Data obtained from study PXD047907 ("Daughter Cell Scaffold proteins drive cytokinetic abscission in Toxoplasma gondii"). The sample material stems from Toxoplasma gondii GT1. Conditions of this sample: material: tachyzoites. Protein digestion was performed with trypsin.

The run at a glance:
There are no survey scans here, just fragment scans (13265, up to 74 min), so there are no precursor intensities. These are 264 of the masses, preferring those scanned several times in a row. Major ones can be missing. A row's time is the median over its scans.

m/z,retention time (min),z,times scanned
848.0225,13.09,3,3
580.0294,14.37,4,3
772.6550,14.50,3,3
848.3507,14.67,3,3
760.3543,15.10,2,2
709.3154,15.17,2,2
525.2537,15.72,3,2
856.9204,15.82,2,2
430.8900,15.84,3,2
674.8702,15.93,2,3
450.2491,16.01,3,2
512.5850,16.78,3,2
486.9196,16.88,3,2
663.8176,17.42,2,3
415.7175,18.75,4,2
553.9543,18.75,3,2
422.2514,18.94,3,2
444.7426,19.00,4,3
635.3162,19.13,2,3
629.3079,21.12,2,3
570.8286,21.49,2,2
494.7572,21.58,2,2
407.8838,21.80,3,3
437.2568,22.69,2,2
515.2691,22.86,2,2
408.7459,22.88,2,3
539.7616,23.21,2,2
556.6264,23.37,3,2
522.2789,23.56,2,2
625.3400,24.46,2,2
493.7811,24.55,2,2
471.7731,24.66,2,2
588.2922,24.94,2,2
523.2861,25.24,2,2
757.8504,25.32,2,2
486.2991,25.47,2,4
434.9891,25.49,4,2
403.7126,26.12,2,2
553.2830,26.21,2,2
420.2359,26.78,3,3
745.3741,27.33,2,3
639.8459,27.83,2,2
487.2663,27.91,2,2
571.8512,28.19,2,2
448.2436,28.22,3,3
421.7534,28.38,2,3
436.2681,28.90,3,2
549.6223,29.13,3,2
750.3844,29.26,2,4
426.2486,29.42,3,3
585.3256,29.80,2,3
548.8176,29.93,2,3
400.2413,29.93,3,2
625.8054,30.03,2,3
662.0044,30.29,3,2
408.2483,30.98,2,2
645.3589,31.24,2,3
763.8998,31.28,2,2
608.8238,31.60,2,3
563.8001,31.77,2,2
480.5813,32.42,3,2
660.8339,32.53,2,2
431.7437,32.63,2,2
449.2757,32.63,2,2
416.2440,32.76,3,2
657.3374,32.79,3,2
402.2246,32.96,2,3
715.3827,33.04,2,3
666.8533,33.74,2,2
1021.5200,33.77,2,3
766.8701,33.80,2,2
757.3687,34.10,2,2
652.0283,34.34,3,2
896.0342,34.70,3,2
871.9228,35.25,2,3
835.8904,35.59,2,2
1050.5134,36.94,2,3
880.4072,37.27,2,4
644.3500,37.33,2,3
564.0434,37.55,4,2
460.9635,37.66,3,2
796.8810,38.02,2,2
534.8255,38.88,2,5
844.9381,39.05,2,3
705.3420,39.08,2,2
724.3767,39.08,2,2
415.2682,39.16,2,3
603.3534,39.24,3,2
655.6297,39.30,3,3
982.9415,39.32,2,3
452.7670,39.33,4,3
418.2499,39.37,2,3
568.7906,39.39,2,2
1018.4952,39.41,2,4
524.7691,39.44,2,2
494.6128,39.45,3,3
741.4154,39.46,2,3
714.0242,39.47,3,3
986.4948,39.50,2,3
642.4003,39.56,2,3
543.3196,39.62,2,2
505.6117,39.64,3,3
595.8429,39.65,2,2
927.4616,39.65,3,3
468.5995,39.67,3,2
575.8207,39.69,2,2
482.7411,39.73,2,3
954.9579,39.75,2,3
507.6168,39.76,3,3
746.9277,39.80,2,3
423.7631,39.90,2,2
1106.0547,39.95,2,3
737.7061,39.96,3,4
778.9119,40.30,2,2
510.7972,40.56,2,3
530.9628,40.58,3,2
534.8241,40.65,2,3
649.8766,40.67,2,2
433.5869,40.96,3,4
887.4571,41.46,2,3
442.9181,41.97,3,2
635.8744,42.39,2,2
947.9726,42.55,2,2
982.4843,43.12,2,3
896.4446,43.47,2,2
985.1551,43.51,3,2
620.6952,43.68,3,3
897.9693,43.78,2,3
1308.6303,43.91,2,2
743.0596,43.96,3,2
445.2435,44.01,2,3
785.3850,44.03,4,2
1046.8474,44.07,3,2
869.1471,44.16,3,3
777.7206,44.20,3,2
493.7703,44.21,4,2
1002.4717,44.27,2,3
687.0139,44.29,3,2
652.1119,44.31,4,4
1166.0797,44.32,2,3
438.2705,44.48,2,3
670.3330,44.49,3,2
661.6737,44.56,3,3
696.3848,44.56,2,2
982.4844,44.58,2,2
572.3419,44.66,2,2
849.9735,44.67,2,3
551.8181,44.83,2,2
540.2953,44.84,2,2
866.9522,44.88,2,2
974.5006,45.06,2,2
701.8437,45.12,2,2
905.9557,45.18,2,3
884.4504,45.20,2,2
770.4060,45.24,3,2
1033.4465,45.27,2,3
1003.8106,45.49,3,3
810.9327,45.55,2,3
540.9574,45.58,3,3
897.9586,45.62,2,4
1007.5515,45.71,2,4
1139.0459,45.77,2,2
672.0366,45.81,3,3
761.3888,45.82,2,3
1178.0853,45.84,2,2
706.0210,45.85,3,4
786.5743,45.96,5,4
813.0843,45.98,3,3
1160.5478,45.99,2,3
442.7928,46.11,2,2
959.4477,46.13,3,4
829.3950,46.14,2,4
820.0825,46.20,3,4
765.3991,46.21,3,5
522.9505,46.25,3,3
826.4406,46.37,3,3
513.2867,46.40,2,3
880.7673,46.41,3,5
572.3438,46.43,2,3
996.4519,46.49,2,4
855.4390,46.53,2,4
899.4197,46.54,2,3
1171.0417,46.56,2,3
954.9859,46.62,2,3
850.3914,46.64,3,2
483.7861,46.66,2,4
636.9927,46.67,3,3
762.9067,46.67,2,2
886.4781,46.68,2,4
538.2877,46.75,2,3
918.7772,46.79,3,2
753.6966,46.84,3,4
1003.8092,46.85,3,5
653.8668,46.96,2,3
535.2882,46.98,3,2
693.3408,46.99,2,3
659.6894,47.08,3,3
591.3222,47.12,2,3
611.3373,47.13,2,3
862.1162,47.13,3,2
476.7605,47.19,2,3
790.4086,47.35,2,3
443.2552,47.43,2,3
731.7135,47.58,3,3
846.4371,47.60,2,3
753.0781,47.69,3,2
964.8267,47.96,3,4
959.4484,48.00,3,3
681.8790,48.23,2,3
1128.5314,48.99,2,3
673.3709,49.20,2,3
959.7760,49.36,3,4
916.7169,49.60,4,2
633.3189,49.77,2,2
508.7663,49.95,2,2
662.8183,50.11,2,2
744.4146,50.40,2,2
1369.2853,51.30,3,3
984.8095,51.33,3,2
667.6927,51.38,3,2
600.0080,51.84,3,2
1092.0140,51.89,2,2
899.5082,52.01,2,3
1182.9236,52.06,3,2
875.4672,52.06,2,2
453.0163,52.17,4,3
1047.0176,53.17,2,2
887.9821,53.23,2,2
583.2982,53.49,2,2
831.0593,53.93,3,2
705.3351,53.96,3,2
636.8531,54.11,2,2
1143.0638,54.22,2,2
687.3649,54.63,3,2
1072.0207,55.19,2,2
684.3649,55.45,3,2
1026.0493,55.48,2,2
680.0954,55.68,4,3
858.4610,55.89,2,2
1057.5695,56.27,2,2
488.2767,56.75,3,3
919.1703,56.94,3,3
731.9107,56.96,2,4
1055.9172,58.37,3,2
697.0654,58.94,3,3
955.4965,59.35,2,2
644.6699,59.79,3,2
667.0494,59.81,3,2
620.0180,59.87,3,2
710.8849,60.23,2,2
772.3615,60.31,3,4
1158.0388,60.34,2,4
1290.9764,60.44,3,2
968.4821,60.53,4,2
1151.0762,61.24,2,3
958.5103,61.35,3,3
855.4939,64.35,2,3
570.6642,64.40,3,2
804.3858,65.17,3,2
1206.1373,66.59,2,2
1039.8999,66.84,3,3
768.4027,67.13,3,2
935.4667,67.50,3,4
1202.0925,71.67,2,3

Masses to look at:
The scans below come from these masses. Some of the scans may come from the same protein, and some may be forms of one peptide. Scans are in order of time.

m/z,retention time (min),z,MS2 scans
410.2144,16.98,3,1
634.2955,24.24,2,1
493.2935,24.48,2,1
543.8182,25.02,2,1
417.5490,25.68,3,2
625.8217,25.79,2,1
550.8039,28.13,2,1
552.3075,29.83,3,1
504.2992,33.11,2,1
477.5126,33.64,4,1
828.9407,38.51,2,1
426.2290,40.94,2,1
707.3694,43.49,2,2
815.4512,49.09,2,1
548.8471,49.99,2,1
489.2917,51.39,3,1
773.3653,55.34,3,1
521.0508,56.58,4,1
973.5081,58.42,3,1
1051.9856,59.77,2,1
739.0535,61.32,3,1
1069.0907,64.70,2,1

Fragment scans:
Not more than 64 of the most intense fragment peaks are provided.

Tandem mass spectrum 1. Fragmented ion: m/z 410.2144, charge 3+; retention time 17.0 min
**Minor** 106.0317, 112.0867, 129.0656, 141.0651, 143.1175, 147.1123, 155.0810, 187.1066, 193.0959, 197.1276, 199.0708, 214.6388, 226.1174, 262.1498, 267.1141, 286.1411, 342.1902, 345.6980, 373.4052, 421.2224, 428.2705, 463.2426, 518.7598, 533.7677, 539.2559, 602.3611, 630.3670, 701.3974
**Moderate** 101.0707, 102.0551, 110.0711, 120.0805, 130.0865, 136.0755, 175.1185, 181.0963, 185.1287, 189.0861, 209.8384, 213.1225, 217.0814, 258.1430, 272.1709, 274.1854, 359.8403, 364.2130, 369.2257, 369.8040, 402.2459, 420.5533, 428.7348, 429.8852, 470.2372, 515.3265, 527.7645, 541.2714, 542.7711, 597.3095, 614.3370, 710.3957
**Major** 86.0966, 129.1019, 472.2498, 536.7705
Peptide candidates: no reliable match

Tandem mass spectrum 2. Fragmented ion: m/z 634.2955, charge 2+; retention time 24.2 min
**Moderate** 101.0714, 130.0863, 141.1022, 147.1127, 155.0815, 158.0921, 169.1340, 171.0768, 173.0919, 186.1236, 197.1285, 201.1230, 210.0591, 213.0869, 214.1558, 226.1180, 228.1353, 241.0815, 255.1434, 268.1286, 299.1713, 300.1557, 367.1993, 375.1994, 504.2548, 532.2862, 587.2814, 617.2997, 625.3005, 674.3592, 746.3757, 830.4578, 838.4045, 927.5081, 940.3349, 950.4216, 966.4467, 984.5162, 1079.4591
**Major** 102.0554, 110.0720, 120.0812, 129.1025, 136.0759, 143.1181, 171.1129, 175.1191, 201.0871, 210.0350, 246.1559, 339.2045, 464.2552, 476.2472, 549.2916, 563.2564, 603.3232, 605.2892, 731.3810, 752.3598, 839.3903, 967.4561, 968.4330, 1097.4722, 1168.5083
Peptide candidates:
1. VAEESFETEAR | confident
Peak assignments: 175.1191 [y(1)]; 246.1559 [y(2)]; 375.1994 [y(3)]; 476.2472 [y(4)]; 605.2892 [y(5)]; 752.3598 [y(6)]; 839.3903 [y(7)]; 968.4330 [y(8)]; 1097.4722 [y(9)]; 1168.5083 [y(10)]; 171.1129 [b(2)]; 300.1557 [b(3)]; 158.0921 [y(1)-NH3]; 587.2814 [y(5)-H2O]; 950.4216 [y(8)-H2O]; 1079.4591 [y(9)-H2O]; 143.1181 [a(2)]; 173.0919 [int AE-CO]; 201.0871 [int AE]; 102.0554 [Imm-E]; 120.0812 [Imm-F]

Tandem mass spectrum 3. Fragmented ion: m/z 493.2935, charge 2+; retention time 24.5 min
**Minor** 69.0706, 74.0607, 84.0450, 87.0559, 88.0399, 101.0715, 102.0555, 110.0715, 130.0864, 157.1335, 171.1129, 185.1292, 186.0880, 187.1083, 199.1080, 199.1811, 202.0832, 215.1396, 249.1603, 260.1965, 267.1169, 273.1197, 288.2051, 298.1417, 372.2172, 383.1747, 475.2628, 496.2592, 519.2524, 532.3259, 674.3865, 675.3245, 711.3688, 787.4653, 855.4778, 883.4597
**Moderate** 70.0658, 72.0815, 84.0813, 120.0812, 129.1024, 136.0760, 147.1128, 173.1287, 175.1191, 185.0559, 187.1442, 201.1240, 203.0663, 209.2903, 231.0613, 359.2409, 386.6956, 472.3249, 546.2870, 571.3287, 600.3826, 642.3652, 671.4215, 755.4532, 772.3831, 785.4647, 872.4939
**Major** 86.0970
Peptide candidates:
1. ISNAQIAIR | confident
Peak assignments: 175.1191 [y(1)]; 288.2051 [y(2)]; 359.2409 [y(3)]; 472.3249 [y(4)]; 600.3826 [y(5)]; 671.4215 [y(6)]; 785.4647 [y(7)]; 872.4939 [y(8)]; 201.1240 [b(2)]; 855.4778 [y(8)-NH3]; 298.1417 [b(3)-NH3]; 173.1287 [a(2)]; 157.1335 [int IA-CO]; 185.1292 [int IA]; 186.0880 [int NA]; 202.0832 [int SN]; 273.1197 [int SNA]; 84.0450 [Imm-Q-NH3]; 86.0970 [Imm-L/I]; 87.0559 [Imm-N]; 101.0715 [Imm-Q]

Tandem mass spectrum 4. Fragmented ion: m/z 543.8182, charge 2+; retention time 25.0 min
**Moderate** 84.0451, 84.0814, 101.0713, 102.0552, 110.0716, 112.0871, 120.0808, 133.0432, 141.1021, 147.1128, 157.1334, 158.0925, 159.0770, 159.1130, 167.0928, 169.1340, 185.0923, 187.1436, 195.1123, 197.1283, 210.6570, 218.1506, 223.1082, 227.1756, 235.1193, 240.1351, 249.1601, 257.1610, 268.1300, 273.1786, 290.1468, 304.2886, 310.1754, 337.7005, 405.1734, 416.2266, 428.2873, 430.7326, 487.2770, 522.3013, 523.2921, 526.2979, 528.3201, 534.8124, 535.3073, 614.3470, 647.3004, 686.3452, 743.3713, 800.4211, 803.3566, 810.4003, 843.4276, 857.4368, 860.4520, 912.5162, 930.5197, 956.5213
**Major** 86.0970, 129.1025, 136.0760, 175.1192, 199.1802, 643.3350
Peptide candidates: not identified

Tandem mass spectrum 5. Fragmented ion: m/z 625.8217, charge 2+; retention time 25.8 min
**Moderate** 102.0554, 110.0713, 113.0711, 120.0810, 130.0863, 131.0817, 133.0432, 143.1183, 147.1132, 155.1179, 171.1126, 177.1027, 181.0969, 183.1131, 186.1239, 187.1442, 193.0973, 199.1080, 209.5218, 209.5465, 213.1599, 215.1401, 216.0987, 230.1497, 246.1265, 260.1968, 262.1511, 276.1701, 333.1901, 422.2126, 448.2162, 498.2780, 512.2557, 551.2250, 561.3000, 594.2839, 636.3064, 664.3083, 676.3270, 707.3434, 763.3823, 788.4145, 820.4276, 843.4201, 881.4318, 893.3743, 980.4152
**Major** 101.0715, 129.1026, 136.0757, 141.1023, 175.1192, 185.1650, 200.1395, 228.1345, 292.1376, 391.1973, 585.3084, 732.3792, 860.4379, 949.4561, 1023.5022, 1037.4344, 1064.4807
Peptide candidates:
1. NLYQFSSHVR | confident
Peak assignments: 175.1192 [y(1)]; 498.2780 [y(4)]; 585.3084 [y(5)]; 732.3792 [y(6)]; 860.4379 [y(7)]; 1023.5022 [y(8)]; 512.2557 [y(8) 2+]; 228.1345 [b(2)]; 391.1973 [b(3)]; 422.2126 [y(7)-NH3 2+]; 200.1395 [a(2)]; 101.0715 [Imm-Q]; 110.0713 [Imm-H]; 120.0810 [Imm-F]; 136.0757 [Imm-Y]

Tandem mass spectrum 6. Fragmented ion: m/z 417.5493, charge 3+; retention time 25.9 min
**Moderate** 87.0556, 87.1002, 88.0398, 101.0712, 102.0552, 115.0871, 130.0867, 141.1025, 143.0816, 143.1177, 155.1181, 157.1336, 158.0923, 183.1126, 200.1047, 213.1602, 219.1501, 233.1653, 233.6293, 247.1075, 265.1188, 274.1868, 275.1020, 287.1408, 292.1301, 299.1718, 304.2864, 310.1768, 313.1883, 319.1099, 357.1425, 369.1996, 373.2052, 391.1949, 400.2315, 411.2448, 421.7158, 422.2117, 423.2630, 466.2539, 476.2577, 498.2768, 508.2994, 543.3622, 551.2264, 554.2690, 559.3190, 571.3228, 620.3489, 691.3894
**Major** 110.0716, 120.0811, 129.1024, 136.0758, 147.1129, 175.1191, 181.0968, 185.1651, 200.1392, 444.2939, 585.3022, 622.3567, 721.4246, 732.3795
The same neutral mass as scan 5, at another charge and at about the same time. The peaks in common include scan 5's b(3), y(1), y(4), y(5) and y(6).
Peptide candidates:
1. NLYQFSSHVR | confident
Peak assignments: 175.1191 [y(1)]; 274.1868 [y(2)]; 411.2448 [y(3)]; 498.2768 [y(4)]; 585.3022 [y(5)]; 732.3795 [y(6)]; 391.1949 [b(3)]; 158.0923 [y(1)-NH3]; 421.7158 [y(7)-H2O 2+]; 422.2117 [y(7)-NH3 2+]; 87.0556 [a(1)]; 200.1392 [a(2)]; 101.0712 [Imm-Q]; 110.0716 [Imm-H]; 120.0811 [Imm-F]; 136.0758 [Imm-Y]

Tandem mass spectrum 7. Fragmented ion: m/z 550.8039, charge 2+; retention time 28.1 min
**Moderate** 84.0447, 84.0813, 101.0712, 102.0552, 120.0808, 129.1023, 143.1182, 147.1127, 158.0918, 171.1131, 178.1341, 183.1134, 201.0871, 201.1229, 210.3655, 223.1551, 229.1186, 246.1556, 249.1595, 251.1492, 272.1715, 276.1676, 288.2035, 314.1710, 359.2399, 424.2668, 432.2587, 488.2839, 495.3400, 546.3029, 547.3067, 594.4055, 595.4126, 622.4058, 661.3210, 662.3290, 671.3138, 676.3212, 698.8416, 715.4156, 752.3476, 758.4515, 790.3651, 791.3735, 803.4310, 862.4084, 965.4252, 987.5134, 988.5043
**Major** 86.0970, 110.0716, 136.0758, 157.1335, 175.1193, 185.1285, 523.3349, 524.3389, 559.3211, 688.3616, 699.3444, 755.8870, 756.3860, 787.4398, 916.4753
Peptide candidates:
1. IAEVEAEIAR | confident
Peak assignments: 175.1193 [y(1)]; 246.1556 [y(2)]; 359.2399 [y(3)]; 488.2839 [y(4)]; 559.3211 [y(5)]; 688.3616 [y(6)]; 787.4398 [y(7)]; 916.4753 [y(8)]; 987.5134 [y(9)]; 185.1285 [b(2)]; 314.1710 [b(3)]; 158.0918 [y(1)-NH3]; 157.1335 [a(2)]; 84.0447 [Imm-E-H2O]; 86.0970 [Imm-L/I]; 102.0552 [Imm-E]
Another precursor seems to contribute: RGPLVVYAEDNGVTR (3+), giving 276.1676 [y(2)]; 424.2668 [b(4)]; 432.2587 [y(4)]; 523.3349 [b(5)]; 546.3029 [y(5)]; 622.4058 [b(6)]; 790.3651 [y(7)]

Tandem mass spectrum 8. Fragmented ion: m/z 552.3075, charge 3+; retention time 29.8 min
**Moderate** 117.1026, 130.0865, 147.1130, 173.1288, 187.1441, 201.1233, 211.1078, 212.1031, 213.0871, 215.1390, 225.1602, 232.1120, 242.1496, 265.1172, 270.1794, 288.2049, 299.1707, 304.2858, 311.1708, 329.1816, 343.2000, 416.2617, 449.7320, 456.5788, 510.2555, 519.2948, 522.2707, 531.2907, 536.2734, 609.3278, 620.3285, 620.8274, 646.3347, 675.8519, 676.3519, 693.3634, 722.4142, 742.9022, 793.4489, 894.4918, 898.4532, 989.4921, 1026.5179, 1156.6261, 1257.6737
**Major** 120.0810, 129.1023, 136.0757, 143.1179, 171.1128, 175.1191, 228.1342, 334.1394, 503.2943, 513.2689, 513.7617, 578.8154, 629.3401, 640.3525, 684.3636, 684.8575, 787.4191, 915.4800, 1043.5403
Peptide candidates:
1. VAVQTLQQFHSGAIR | confident
Peak assignments: 175.1191 [y(1)]; 288.2049 [y(2)]; 416.2617 [y(4)]; 503.2943 [y(5)]; 640.3525 [y(6)]; 787.4191 [y(7)]; 915.4800 [y(8)]; 1043.5403 [y(9)]; 522.2707 [y(9) 2+]; 1156.6261 [y(10)]; 578.8154 [y(10) 2+]; 1257.6737 [y(11)]; 629.3401 [y(11) 2+]; 693.3634 [y(12) 2+]; 742.9022 [y(13) 2+]; 171.1128 [b(2)]; 270.1794 [b(3)]; 620.3285 [b(11) 2+]; 684.3636 [b(13) 2+]; 898.4532 [y(8)-NH3]; 449.7320 [y(8)-NH3 2+]; 1026.5179 [y(9)-NH3]; 513.2689 [y(9)-H2O 2+]; 513.7617 [y(9)-NH3 2+]; 620.8274 [y(11)-NH3 2+]; 684.8575 [y(12)-NH3 2+]; 722.4142 [b(7)-H2O]; 143.1179 [a(2)]; 187.1441 [int TL-CO]; 215.1390 [int TL]; 228.1342 [int VQ]; 242.1496 [int LQ]; 299.1707 [int AVQ]; 311.1708 [int VQT-H2O]; 329.1816 [int VQT]; 343.2000 [int QTL]; 120.0810 [Imm-F]

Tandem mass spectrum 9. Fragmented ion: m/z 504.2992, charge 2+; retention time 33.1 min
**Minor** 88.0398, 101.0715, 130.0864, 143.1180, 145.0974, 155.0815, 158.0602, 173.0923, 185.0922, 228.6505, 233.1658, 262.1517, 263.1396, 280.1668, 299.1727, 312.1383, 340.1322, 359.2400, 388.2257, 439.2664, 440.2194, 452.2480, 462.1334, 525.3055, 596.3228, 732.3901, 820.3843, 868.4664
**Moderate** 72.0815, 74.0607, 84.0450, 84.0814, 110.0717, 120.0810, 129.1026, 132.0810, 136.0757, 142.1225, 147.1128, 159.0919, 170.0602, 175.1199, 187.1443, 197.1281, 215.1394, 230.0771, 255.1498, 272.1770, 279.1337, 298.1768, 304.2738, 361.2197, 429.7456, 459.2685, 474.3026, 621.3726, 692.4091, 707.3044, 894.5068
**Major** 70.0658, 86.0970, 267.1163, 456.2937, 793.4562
Peptide candidates:
1. ITTAFIVSR | confident
Peak assignments: 175.1199 [y(1)]; 262.1517 [y(2)]; 361.2197 [y(3)]; 474.3026 [y(4)]; 621.3726 [y(5)]; 692.4091 [y(6)]; 793.4562 [y(7)]; 894.5068 [y(8)]; 215.1394 [b(2)]; 456.2937 [y(4)-H2O]; 228.6505 [y(4)-H2O 2+]; 388.2257 [y(7)-H2O 2+]; 197.1281 [b(2)-H2O]; 298.1768 [b(3)-H2O]; 187.1443 [a(2)]; 145.0974 [int TA-CO]; 155.0815 [int TA-H2O]; 173.0923 [int TA]; 72.0815 [Imm-V]; 74.0607 [Imm-T]; 86.0970 [Imm-L/I]; 120.0810 [Imm-F]

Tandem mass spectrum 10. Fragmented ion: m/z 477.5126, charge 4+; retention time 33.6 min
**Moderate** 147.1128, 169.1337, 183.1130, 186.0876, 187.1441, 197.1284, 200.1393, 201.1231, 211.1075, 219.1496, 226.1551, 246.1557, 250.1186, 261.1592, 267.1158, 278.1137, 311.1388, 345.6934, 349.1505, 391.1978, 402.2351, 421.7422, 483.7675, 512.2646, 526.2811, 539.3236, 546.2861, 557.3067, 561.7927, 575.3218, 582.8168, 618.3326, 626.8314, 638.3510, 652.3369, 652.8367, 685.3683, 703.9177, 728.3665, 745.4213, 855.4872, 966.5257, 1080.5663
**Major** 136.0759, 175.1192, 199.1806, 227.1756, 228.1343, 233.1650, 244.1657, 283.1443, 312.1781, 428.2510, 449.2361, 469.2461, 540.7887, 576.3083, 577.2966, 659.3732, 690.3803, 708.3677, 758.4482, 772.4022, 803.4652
Peptide candidates:
1. LLLNNSTANYLLQHHR | confident
Peak assignments: 175.1192 [y(1)]; 312.1781 [y(2)]; 449.2361 [y(3)]; 577.2966 [y(4)]; 690.3803 [y(5)]; 345.6934 [y(5) 2+]; 803.4652 [y(6)]; 402.2351 [y(6) 2+]; 966.5257 [y(7)]; 483.7675 [y(7) 2+]; 1080.5663 [y(8)]; 540.7887 [y(8) 2+]; 576.3083 [y(9) 2+]; 626.8314 [y(10) 2+]; 227.1756 [b(2)]; 638.3510 [b(6)-NH3]; 199.1806 [a(2)]; 186.0876 [int AN]; 200.1393 [int LN-CO]; 228.1343 [int LN]; 250.1186 [int NY-CO]; 278.1137 [int NY]; 349.1505 [int ANY]; 391.1978 [int NYL]; 136.0759 [Imm-Y]

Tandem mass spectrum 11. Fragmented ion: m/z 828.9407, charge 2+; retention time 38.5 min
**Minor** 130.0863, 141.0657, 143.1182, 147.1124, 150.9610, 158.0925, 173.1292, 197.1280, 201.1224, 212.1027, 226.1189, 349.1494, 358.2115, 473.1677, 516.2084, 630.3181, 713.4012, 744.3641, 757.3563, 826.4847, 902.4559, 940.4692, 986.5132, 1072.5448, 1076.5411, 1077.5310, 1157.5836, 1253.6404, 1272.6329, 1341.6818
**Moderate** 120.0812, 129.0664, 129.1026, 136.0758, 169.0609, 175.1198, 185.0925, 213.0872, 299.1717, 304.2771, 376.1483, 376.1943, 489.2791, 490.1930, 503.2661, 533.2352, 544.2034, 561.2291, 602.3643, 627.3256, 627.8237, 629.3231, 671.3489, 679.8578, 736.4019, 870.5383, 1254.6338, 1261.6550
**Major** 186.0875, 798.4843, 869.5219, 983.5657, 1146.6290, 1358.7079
Peptide candidates:
1. GQIPDYNAPVILNSR | confident
Peak assignments: 175.1198 [y(1)]; 376.1943 [y(3)]; 489.2791 [y(4)]; 602.3643 [y(5)]; 798.4843 [y(7)]; 869.5219 [y(8)]; 983.5657 [y(9)]; 1146.6290 [y(10)]; 1261.6550 [y(11)]; 1358.7079 [y(12)]; 679.8578 [y(12) 2+]; 736.4019 [y(13) 2+]; 186.0875 [b(2)]; 299.1717 [b(3)]; 1341.6818 [y(12)-NH3]; 671.3489 [y(12)-NH3 2+]; 169.0609 [b(2)-NH3]; 158.0925 [a(2)]; 185.0925 [int PD-CO]; 197.1280 [int PV]; 213.0872 [int PD]; 349.1494 [int YNA]; 376.1483 [int PDY]; 490.1930 [int PDYN]; 561.2291 [int PDYNA]; 136.0758 [Imm-Y]

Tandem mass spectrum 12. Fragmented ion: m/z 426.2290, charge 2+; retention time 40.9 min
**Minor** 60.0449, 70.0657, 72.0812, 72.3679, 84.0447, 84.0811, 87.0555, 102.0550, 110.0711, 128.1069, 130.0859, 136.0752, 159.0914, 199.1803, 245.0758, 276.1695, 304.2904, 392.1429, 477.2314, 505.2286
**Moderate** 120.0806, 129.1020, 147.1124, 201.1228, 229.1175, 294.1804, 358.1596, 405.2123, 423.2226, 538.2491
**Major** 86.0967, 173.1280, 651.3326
Peptide candidates:
1. SLLDEFK | fairly confident
Peak assignments: 147.1124 [y(1)]; 294.1804 [y(2)]; 423.2226 [y(3)]; 538.2491 [y(4)]; 651.3326 [y(5)]; 201.1228 [b(2)]; 129.1020 [y(1)-H2O]; 130.0859 [y(1)-NH3]; 276.1695 [y(2)-H2O]; 405.2123 [y(3)-H2O]; 60.0449 [a(1)]; 173.1280 [a(2)]; 229.1175 [int LD]; 245.0758 [int DE]; 358.1596 [int LDE]; 392.1429 [int DEF]; 505.2286 [int LDEF]; 84.0447 [Imm-E-H2O]; 84.0811 [Imm-K-NH3]; 86.0967 [Imm-L/I]; 102.0550 [Imm-E]; 120.0806 [Imm-F]

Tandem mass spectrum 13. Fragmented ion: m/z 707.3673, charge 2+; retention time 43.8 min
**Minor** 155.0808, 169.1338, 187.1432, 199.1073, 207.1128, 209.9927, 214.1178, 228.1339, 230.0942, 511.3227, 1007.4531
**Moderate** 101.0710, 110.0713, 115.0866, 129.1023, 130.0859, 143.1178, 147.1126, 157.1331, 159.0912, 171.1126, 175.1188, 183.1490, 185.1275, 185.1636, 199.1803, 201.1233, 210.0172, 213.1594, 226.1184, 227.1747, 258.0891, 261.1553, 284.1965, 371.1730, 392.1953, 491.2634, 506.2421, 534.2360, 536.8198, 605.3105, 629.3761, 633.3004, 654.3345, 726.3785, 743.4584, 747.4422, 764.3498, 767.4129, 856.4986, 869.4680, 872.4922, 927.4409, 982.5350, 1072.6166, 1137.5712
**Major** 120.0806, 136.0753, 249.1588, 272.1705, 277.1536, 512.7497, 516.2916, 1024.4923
Peptide candidates:
1. LYIPC(cam)LYVMNK | confident
Peak assignments: 147.1126 [y(1)]; 261.1553 [y(2)]; 392.1953 [y(3)]; 491.2634 [y(4)]; 767.4129 [y(6)]; 927.4409 [y(7)]; 1024.4923 [y(8)]; 512.7497 [y(8) 2+]; 1137.5712 [y(9)]; 277.1536 [b(2)]; 129.1023 [y(1)-H2O]; 130.0859 [y(1)-NH3]; 249.1588 [a(2)]; 230.0942 [int PC(cam)-CO]; 258.0891 [int PC(cam)]; 371.1730 [int IPC(cam)]; 534.2360 [int YIPC(cam)]; 633.3004 [int PC(cam)LYV]; 764.3498 [int PC(cam)LYVM]; 136.0753 [Imm-Y]

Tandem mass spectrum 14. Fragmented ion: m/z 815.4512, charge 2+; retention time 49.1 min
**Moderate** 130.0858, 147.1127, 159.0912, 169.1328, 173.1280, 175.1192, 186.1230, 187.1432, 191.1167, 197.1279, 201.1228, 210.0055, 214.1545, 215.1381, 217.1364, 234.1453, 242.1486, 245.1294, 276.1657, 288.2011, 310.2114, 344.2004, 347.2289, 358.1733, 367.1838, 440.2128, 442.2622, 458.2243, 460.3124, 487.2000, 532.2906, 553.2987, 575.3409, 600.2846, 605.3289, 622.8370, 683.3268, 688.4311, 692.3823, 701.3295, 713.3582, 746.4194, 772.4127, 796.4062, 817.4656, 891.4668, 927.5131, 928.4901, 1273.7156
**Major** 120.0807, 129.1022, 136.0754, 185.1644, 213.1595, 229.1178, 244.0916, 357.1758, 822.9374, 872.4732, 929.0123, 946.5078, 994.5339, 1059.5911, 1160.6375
Peptide candidates:
1. IDQITIEELDIISK | confident
Peak assignments: 147.1127 [y(1)]; 234.1453 [y(2)]; 347.2289 [y(3)]; 460.3124 [y(4)]; 575.3409 [y(5)]; 817.4656 [y(7)]; 946.5078 [y(8)]; 1059.5911 [y(9)]; 1160.6375 [y(10)]; 1273.7156 [y(11)]; 229.1178 [b(2)]; 357.1758 [b(3)]; 129.1022 [y(1)-H2O]; 130.0858 [y(1)-NH3]; 928.4901 [y(8)-H2O]; 692.3823 [y(12)-H2O 2+]; 553.2987 [b(5)-H2O]; 796.4062 [b(7)-NH3]; 201.1228 [a(2)]; 458.2243 [int DQIT]; 487.2000 [int EELD]

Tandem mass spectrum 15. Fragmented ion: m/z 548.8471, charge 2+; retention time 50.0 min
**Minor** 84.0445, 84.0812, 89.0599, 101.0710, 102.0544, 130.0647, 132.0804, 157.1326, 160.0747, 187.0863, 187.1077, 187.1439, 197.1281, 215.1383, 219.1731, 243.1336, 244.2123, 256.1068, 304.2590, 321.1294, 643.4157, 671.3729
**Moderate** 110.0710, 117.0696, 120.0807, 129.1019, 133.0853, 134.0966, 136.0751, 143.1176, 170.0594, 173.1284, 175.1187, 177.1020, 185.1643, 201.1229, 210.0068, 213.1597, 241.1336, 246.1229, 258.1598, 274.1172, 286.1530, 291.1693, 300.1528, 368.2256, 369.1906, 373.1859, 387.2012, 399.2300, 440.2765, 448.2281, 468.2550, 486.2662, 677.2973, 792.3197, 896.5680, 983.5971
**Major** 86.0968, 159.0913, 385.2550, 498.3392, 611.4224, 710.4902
Peptide candidates:
1. ISWVLIPLR | confident
Peak assignments: 175.1187 [y(1)]; 385.2550 [y(3)]; 498.3392 [y(4)]; 611.4224 [y(5)]; 710.4902 [y(6)]; 896.5680 [y(7)]; 983.5971 [y(8)]; 201.1229 [b(2)]; 387.2012 [b(3)]; 486.2662 [b(4)]; 368.2256 [y(3)-NH3]; 440.2765 [y(7)-NH3 2+]; 369.1906 [b(3)-H2O]; 468.2550 [b(4)-H2O]; 173.1284 [a(2)]; 185.1643 [int VL-CO]; 213.1597 [int VL]; 246.1229 [int SW-CO]; 256.1068 [int SW-H2O]; 258.1598 [int WV-CO]; 274.1172 [int SW]; 286.1530 [int WV]; 373.1859 [int SWV]; 86.0968 [Imm-L/I]; 159.0913 [Imm-W]

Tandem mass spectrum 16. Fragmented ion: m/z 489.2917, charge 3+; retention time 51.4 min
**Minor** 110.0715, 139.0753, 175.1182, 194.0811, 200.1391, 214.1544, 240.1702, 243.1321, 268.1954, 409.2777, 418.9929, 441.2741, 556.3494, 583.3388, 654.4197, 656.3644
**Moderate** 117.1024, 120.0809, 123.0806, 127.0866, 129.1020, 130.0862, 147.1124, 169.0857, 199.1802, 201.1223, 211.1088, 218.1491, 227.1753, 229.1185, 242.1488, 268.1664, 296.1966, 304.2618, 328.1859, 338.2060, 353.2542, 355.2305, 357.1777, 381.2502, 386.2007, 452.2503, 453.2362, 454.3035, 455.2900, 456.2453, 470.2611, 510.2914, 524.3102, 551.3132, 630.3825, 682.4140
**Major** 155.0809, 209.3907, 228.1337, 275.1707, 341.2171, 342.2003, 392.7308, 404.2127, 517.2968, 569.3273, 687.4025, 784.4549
Peptide candidates:
1. VQLLDLPGIIEGAK | confident
Peak assignments: 147.1124 [y(1)]; 218.1491 [y(2)]; 275.1707 [y(3)]; 404.2127 [y(4)]; 517.2968 [y(5)]; 630.3825 [y(6)]; 687.4025 [y(7)]; 784.4549 [y(8)]; 392.7308 [y(8) 2+]; 228.1337 [b(2)]; 341.2171 [b(3)]; 454.3035 [b(4)]; 569.3273 [b(5)]; 682.4140 [b(6)]; 129.1020 [y(1)-H2O]; 130.0862 [y(1)-NH3]; 201.1223 [y(2)-NH3]; 386.2007 [y(4)-H2O]; 211.1088 [b(2)-NH3]; 551.3132 [b(5)-H2O]; 200.1391 [a(2)]; 654.4197 [a(6)]; 127.0866 [int PG-CO]; 155.0809 [int PG]; 199.1802 [int LL-CO]; 214.1544 [int QL-CO]; 227.1753 [int LL]; 229.1185 [int LD]; 242.1488 [int QL]; 243.1321 [int IE]; 268.1664 [int LPG]; 342.2003 [int LLD]; 355.2305 [int QLL]; 381.2502 [int LPGI]; 470.2611 [int QLLD]; 510.2914 [int PGIIE]

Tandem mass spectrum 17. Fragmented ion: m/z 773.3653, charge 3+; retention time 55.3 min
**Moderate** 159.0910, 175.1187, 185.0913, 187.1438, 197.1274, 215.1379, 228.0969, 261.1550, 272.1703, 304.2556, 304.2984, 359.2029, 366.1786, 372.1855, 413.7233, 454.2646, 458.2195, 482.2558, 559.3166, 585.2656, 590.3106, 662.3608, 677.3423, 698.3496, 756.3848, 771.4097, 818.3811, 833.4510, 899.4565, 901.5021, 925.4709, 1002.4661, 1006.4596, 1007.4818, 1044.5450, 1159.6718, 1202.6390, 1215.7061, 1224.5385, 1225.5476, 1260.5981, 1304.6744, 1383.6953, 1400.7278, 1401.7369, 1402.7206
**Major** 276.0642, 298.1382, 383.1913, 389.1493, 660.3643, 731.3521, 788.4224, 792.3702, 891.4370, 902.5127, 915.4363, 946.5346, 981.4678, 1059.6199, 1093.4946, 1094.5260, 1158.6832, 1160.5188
Peptide candidates:
1. SKLEGFFGDLMSDVDSSLENK | confident
Peak assignments: 261.1550 [y(2)]; 590.3106 [y(5)]; 677.3423 [y(6)]; 792.3702 [y(7)]; 891.4370 [y(8)]; 1006.4596 [y(9)]; 1093.4946 [y(10)]; 1224.5385 [y(11)]; 981.4678 [b(9)]; 372.1855 [y(3)-H2O]; 1225.5476 [y(11) isotope]

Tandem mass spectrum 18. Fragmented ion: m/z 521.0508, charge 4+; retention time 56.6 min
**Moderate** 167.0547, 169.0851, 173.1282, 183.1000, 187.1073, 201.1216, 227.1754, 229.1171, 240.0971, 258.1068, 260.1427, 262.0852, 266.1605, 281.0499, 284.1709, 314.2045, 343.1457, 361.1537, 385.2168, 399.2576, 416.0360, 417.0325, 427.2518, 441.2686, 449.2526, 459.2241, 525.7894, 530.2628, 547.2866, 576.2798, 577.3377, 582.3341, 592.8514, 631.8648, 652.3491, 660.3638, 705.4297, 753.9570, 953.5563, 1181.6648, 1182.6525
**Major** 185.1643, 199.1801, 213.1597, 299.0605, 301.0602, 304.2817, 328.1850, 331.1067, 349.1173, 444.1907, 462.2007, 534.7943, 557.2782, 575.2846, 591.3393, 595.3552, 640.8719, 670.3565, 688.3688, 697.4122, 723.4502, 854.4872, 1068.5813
Peptide candidates:
1. TC(cam)SLILIVLDVMKPITHK | confident
Peak assignments: 284.1709 [y(2)]; 385.2168 [y(3)]; 595.3552 [y(5)]; 723.4502 [y(6)]; 854.4872 [y(7)]; 953.5563 [y(8)]; 1068.5813 [y(9)]; 534.7943 [y(9) 2+]; 1181.6648 [y(10)]; 591.3393 [y(10) 2+]; 640.8719 [y(11) 2+]; 697.4122 [y(12) 2+]; 753.9570 [y(13) 2+]; 262.0852 [b(2)]; 349.1173 [b(3)]; 462.2007 [b(4)]; 575.2846 [b(5)]; 688.3688 [b(6)]; 266.1605 [y(2)-H2O]; 525.7894 [y(9)-H2O 2+]; 582.3341 [y(10)-H2O 2+]; 631.8648 [y(11)-H2O 2+]; 331.1067 [b(3)-H2O]; 444.1907 [b(4)-H2O]; 557.2782 [b(5)-H2O]; 670.3565 [b(6)-H2O]; 547.2866 [a(5)]; 173.1282 [int SL-CO]; 185.1643 [int IV-CO]; 199.1801 [int LI-CO]; 201.1216 [int SL]; 213.1597 [int IV]; 227.1754 [int LI]; 229.1171 [int LD]; 260.1427 [int MK]; 314.2045 [int SLI]; 328.1850 [int VLD]; 343.1457 [int C(cam)SL-H2O]; 361.1537 [int C(cam)SL]; 427.2518 [int VLDV]; 441.2686 [int IVLD]; 449.2526 [int PITH]; 459.2241 [int LDVM]

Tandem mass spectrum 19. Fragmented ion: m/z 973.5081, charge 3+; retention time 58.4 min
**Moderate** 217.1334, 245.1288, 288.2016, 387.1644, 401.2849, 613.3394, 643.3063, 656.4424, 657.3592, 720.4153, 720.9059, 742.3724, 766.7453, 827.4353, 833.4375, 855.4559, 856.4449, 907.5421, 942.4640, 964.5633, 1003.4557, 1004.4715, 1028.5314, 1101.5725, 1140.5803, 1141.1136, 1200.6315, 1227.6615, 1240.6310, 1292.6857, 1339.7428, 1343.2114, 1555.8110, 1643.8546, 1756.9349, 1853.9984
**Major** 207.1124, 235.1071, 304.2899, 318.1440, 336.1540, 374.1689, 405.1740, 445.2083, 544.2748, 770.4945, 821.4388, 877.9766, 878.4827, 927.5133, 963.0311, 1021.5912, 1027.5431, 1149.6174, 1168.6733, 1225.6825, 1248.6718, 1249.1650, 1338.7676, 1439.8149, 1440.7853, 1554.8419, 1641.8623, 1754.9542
Peptide candidates:
1. AYTSPTPFEAVLSDTLGFGGHNAALLLR | confident
Peak assignments: 288.2016 [y(2)]; 401.2849 [y(3)]; 656.4424 [y(6)]; 770.4945 [y(7)]; 907.5421 [y(8)]; 964.5633 [y(9)]; 1021.5912 [y(10)]; 1168.6733 [y(11)]; 1225.6825 [y(12)]; 613.3394 [y(12) 2+]; 1338.7676 [y(13)]; 1439.8149 [y(14)]; 720.4153 [y(14) 2+]; 1554.8419 [y(15)]; 1641.8623 [y(16)]; 821.4388 [y(16) 2+]; 1754.9542 [y(17)]; 877.9766 [y(17) 2+]; 1853.9984 [y(18)]; 927.5133 [y(18) 2+]; 963.0311 [y(19) 2+]; 1027.5431 [y(20) 2+]; 1149.6174 [y(22) 2+]; 1248.6718 [y(24) 2+]; 235.1071 [b(2)]; 336.1540 [b(3)]; 1141.1136 [y(22)-NH3 2+]; 318.1440 [b(3)-H2O]; 405.1740 [b(4)-H2O]; 207.1124 [a(2)]; 217.1334 [int PF-CO]; 245.1288 [int PF]; 374.1689 [int PFE]; 445.2083 [int PFEA]; 544.2748 [int PFEAV]; 643.3063 [int PTPFEA]; 657.3592 [int PFEAVL]; 878.4827 [y(17) 2+ isotope]; 1249.1650 [y(24) 2+ isotope]

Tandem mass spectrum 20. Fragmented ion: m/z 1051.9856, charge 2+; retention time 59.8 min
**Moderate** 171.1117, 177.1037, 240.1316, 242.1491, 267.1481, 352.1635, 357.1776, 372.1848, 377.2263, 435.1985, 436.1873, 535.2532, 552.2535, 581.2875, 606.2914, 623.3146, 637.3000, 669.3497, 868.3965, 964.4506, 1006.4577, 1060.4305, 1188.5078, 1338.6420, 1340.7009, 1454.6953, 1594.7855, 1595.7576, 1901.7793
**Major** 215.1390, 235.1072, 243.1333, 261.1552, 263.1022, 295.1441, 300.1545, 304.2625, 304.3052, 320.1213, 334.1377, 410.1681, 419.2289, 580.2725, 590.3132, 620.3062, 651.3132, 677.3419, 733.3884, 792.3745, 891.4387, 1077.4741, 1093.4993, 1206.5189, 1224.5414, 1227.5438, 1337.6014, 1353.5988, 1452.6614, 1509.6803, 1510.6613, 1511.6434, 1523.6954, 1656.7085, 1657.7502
Compared with scan 17, this peptide measures about 215.12 Da lighter. Shared peaks include scan 17's y(2), y(5), y(6), y(7), y(8), y(9), y(10) and y(11).
Peptide candidates:
1. LEGFFGDLMSDVDSSLENK | confident
Peak assignments: 261.1552 [y(2)]; 590.3132 [y(5)]; 677.3419 [y(6)]; 792.3745 [y(7)]; 891.4387 [y(8)]; 1006.4577 [y(9)]; 1093.4993 [y(10)]; 1224.5414 [y(11)]; 1452.6614 [y(13)]; 1509.6803 [y(14)]; 243.1333 [b(2)]; 300.1545 [b(3)]; 651.3132 [b(6)]; 372.1848 [y(3)-H2O]; 1206.5189 [y(11)-H2O]; 215.1390 [a(2)]; 623.3146 [a(6)]; 320.1213 [int FGD]; 334.1377 [int EGF]; 352.1635 [int GFF]; 357.1776 [int LEN]

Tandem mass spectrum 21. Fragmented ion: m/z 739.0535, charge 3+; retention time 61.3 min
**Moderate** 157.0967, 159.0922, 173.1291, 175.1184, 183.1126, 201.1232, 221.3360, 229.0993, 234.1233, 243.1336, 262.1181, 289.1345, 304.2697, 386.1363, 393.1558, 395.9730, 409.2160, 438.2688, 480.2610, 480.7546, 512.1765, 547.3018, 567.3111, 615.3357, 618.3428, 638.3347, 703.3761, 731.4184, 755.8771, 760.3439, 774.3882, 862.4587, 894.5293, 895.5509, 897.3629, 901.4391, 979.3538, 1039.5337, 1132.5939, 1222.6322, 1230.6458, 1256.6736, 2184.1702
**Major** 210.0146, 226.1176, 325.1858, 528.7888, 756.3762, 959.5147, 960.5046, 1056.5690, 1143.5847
Peptide candidates:
1. NFMPQVLELSPPMLAQLMR | confident
Peak assignments: 175.1184 [y(1)]; 547.3018 [y(4)]; 618.3428 [y(5)]; 731.4184 [y(6)]; 862.4587 [y(7)]; 959.5147 [y(8)]; 480.2610 [y(8) 2+]; 1056.5690 [y(9)]; 528.7888 [y(9) 2+]; 1143.5847 [y(10)]; 1256.6736 [y(11)]; 262.1181 [b(2)]; 393.1558 [b(3)]; 289.1345 [y(2)-NH3]; 1039.5337 [y(9)-NH3]; 234.1233 [a(2)]; 173.1291 [int LS-CO]; 183.1126 [int LS-H2O]; 201.1232 [int LS]; 226.1176 [int PQ]; 229.0993 [int MP]; 243.1336 [int LE]; 325.1858 [int PQV]; 438.2688 [int PQVL]; 567.3111 [int PQVLE]; 638.3347 [int PPMLAQ]

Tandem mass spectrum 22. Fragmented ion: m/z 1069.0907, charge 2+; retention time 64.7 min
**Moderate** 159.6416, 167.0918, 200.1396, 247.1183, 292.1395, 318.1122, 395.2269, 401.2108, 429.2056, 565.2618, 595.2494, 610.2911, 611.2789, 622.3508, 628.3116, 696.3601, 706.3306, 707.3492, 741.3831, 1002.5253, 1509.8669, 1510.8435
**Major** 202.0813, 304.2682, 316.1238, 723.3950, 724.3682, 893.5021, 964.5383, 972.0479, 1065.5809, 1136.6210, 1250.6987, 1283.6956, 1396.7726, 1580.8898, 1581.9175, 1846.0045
Peptide candidates:
1. SNNLQALLFATAGLTNLFTK | confident
Peak assignments: 395.2269 [y(3)]; 622.3508 [y(5)]; 723.3950 [y(6)]; 893.5021 [y(8)]; 964.5383 [y(9)]; 1065.5809 [y(10)]; 1136.6210 [y(11)]; 1283.6956 [y(12)]; 1396.7726 [y(13)]; 1509.8669 [y(14)]; 1580.8898 [y(15)]; 202.0813 [b(2)]; 316.1238 [b(3)]; 429.2056 [b(4)]; 741.3831 [b(7)]; 610.2911 [b(6)-H2O]; 611.2789 [b(6)-NH3]; 401.2108 [a(4)]

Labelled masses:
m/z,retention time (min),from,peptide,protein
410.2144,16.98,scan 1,not assigned,-
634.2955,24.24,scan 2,VAEESFETEAR,RNB family domain-containing protein (S7W035)
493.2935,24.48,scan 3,ISNAQIAIR,Developmentally-regulated GTP-binding protein 1 (A0A125YSF1)
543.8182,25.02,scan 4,not assigned,-
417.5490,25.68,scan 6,NLYQFSSHVR,Importin-beta N-terminal domain-containing protein (A0A125YMQ8)
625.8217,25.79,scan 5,NLYQFSSHVR,Importin-beta N-terminal domain-containing protein (A0A125YMQ8)
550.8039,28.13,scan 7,IAEVEAEIAR,Developmentally-regulated GTP-binding protein 1 (A0A125YSF1)
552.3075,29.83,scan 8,VAVQTLQQFHSGAIR,Importin-beta N-terminal domain-containing protein (A0A125YMQ8)
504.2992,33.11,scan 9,ITTAFIVSR,Importin-beta N-terminal domain-containing protein (A0A125YMQ8)
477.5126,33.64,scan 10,LLLNNSTANYLLQHHR,Importin-beta N-terminal domain-containing protein (A0A125YMQ8)
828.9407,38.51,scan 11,GQIPDYNAPVILNSR,Developmentally-regulated GTP-binding protein 1 (A0A125YSF1)
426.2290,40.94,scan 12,SLLDEFK,Developmentally-regulated GTP-binding protein 1 (A0A125YSF1)
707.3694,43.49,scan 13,LYIPC(cam)LYVMNK,Developmentally-regulated GTP-binding protein 1 (A0A125YSF1)
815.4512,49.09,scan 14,IDQITIEELDIISK,Developmentally-regulated GTP-binding protein 1 (A0A125YSF1)
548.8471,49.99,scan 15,ISWVLIPLR,RNB family domain-containing protein (S7W035)
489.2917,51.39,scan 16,VQLLDLPGIIEGAK,Developmentally-regulated GTP-binding protein 1 (A0A125YSF1)
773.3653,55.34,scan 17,SKLEGFFGDLMSDVDSSLENK,Importin-beta N-terminal domain-containing protein (A0A125YMQ8)
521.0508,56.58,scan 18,TC(cam)SLILIVLDVMKPITHK,Developmentally-regulated GTP-binding protein 1 (A0A125YSF1)
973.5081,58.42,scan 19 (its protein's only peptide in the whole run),AYTSPTPFEAVLSDTLGFGGHNAALLLR,Nodulation protein E (A0A125YFZ7) (rests on one peptide)
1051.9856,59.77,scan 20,LEGFFGDLMSDVDSSLENK,Importin-beta N-terminal domain-containing protein (A0A125YMQ8)
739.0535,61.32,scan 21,NFMPQVLELSPPMLAQLMR,Importin-beta N-terminal domain-containing protein (A0A125YMQ8)
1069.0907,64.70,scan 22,SNNLQALLFATAGLTNLFTK,Importin-beta N-terminal domain-containing protein (A0A125YMQ8)

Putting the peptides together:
- Scans 2 and 15: 2 peptides of RNB family domain-containing protein (TGGT1_239480, S7W035). These scans cover residues 369-377 and 457-467 of its 1169 residues.
- Scans 3, 7, 11, 12, 13, 14, 16 and 18: 8 peptides of Developmentally-regulated GTP-binding protein 1 (TGGT1_244310, A0A125YSF1). These scans cover residues 7-16, 113-126, 141-158, 214-222, 239-263, 300-314 and 328-334 of its 367 residues.
- Scans 5, 6, 8, 9, 10, 17, 20, 21 and 22: 8 peptides of Importin-beta N-terminal domain-containing protein (TGGT1_222380, A0A125YMQ8). These scans cover residues 54-73, 191-205, 460-468, 699-714, 981-999, 1106-1126 and 1134-1143 of its 1147 residues.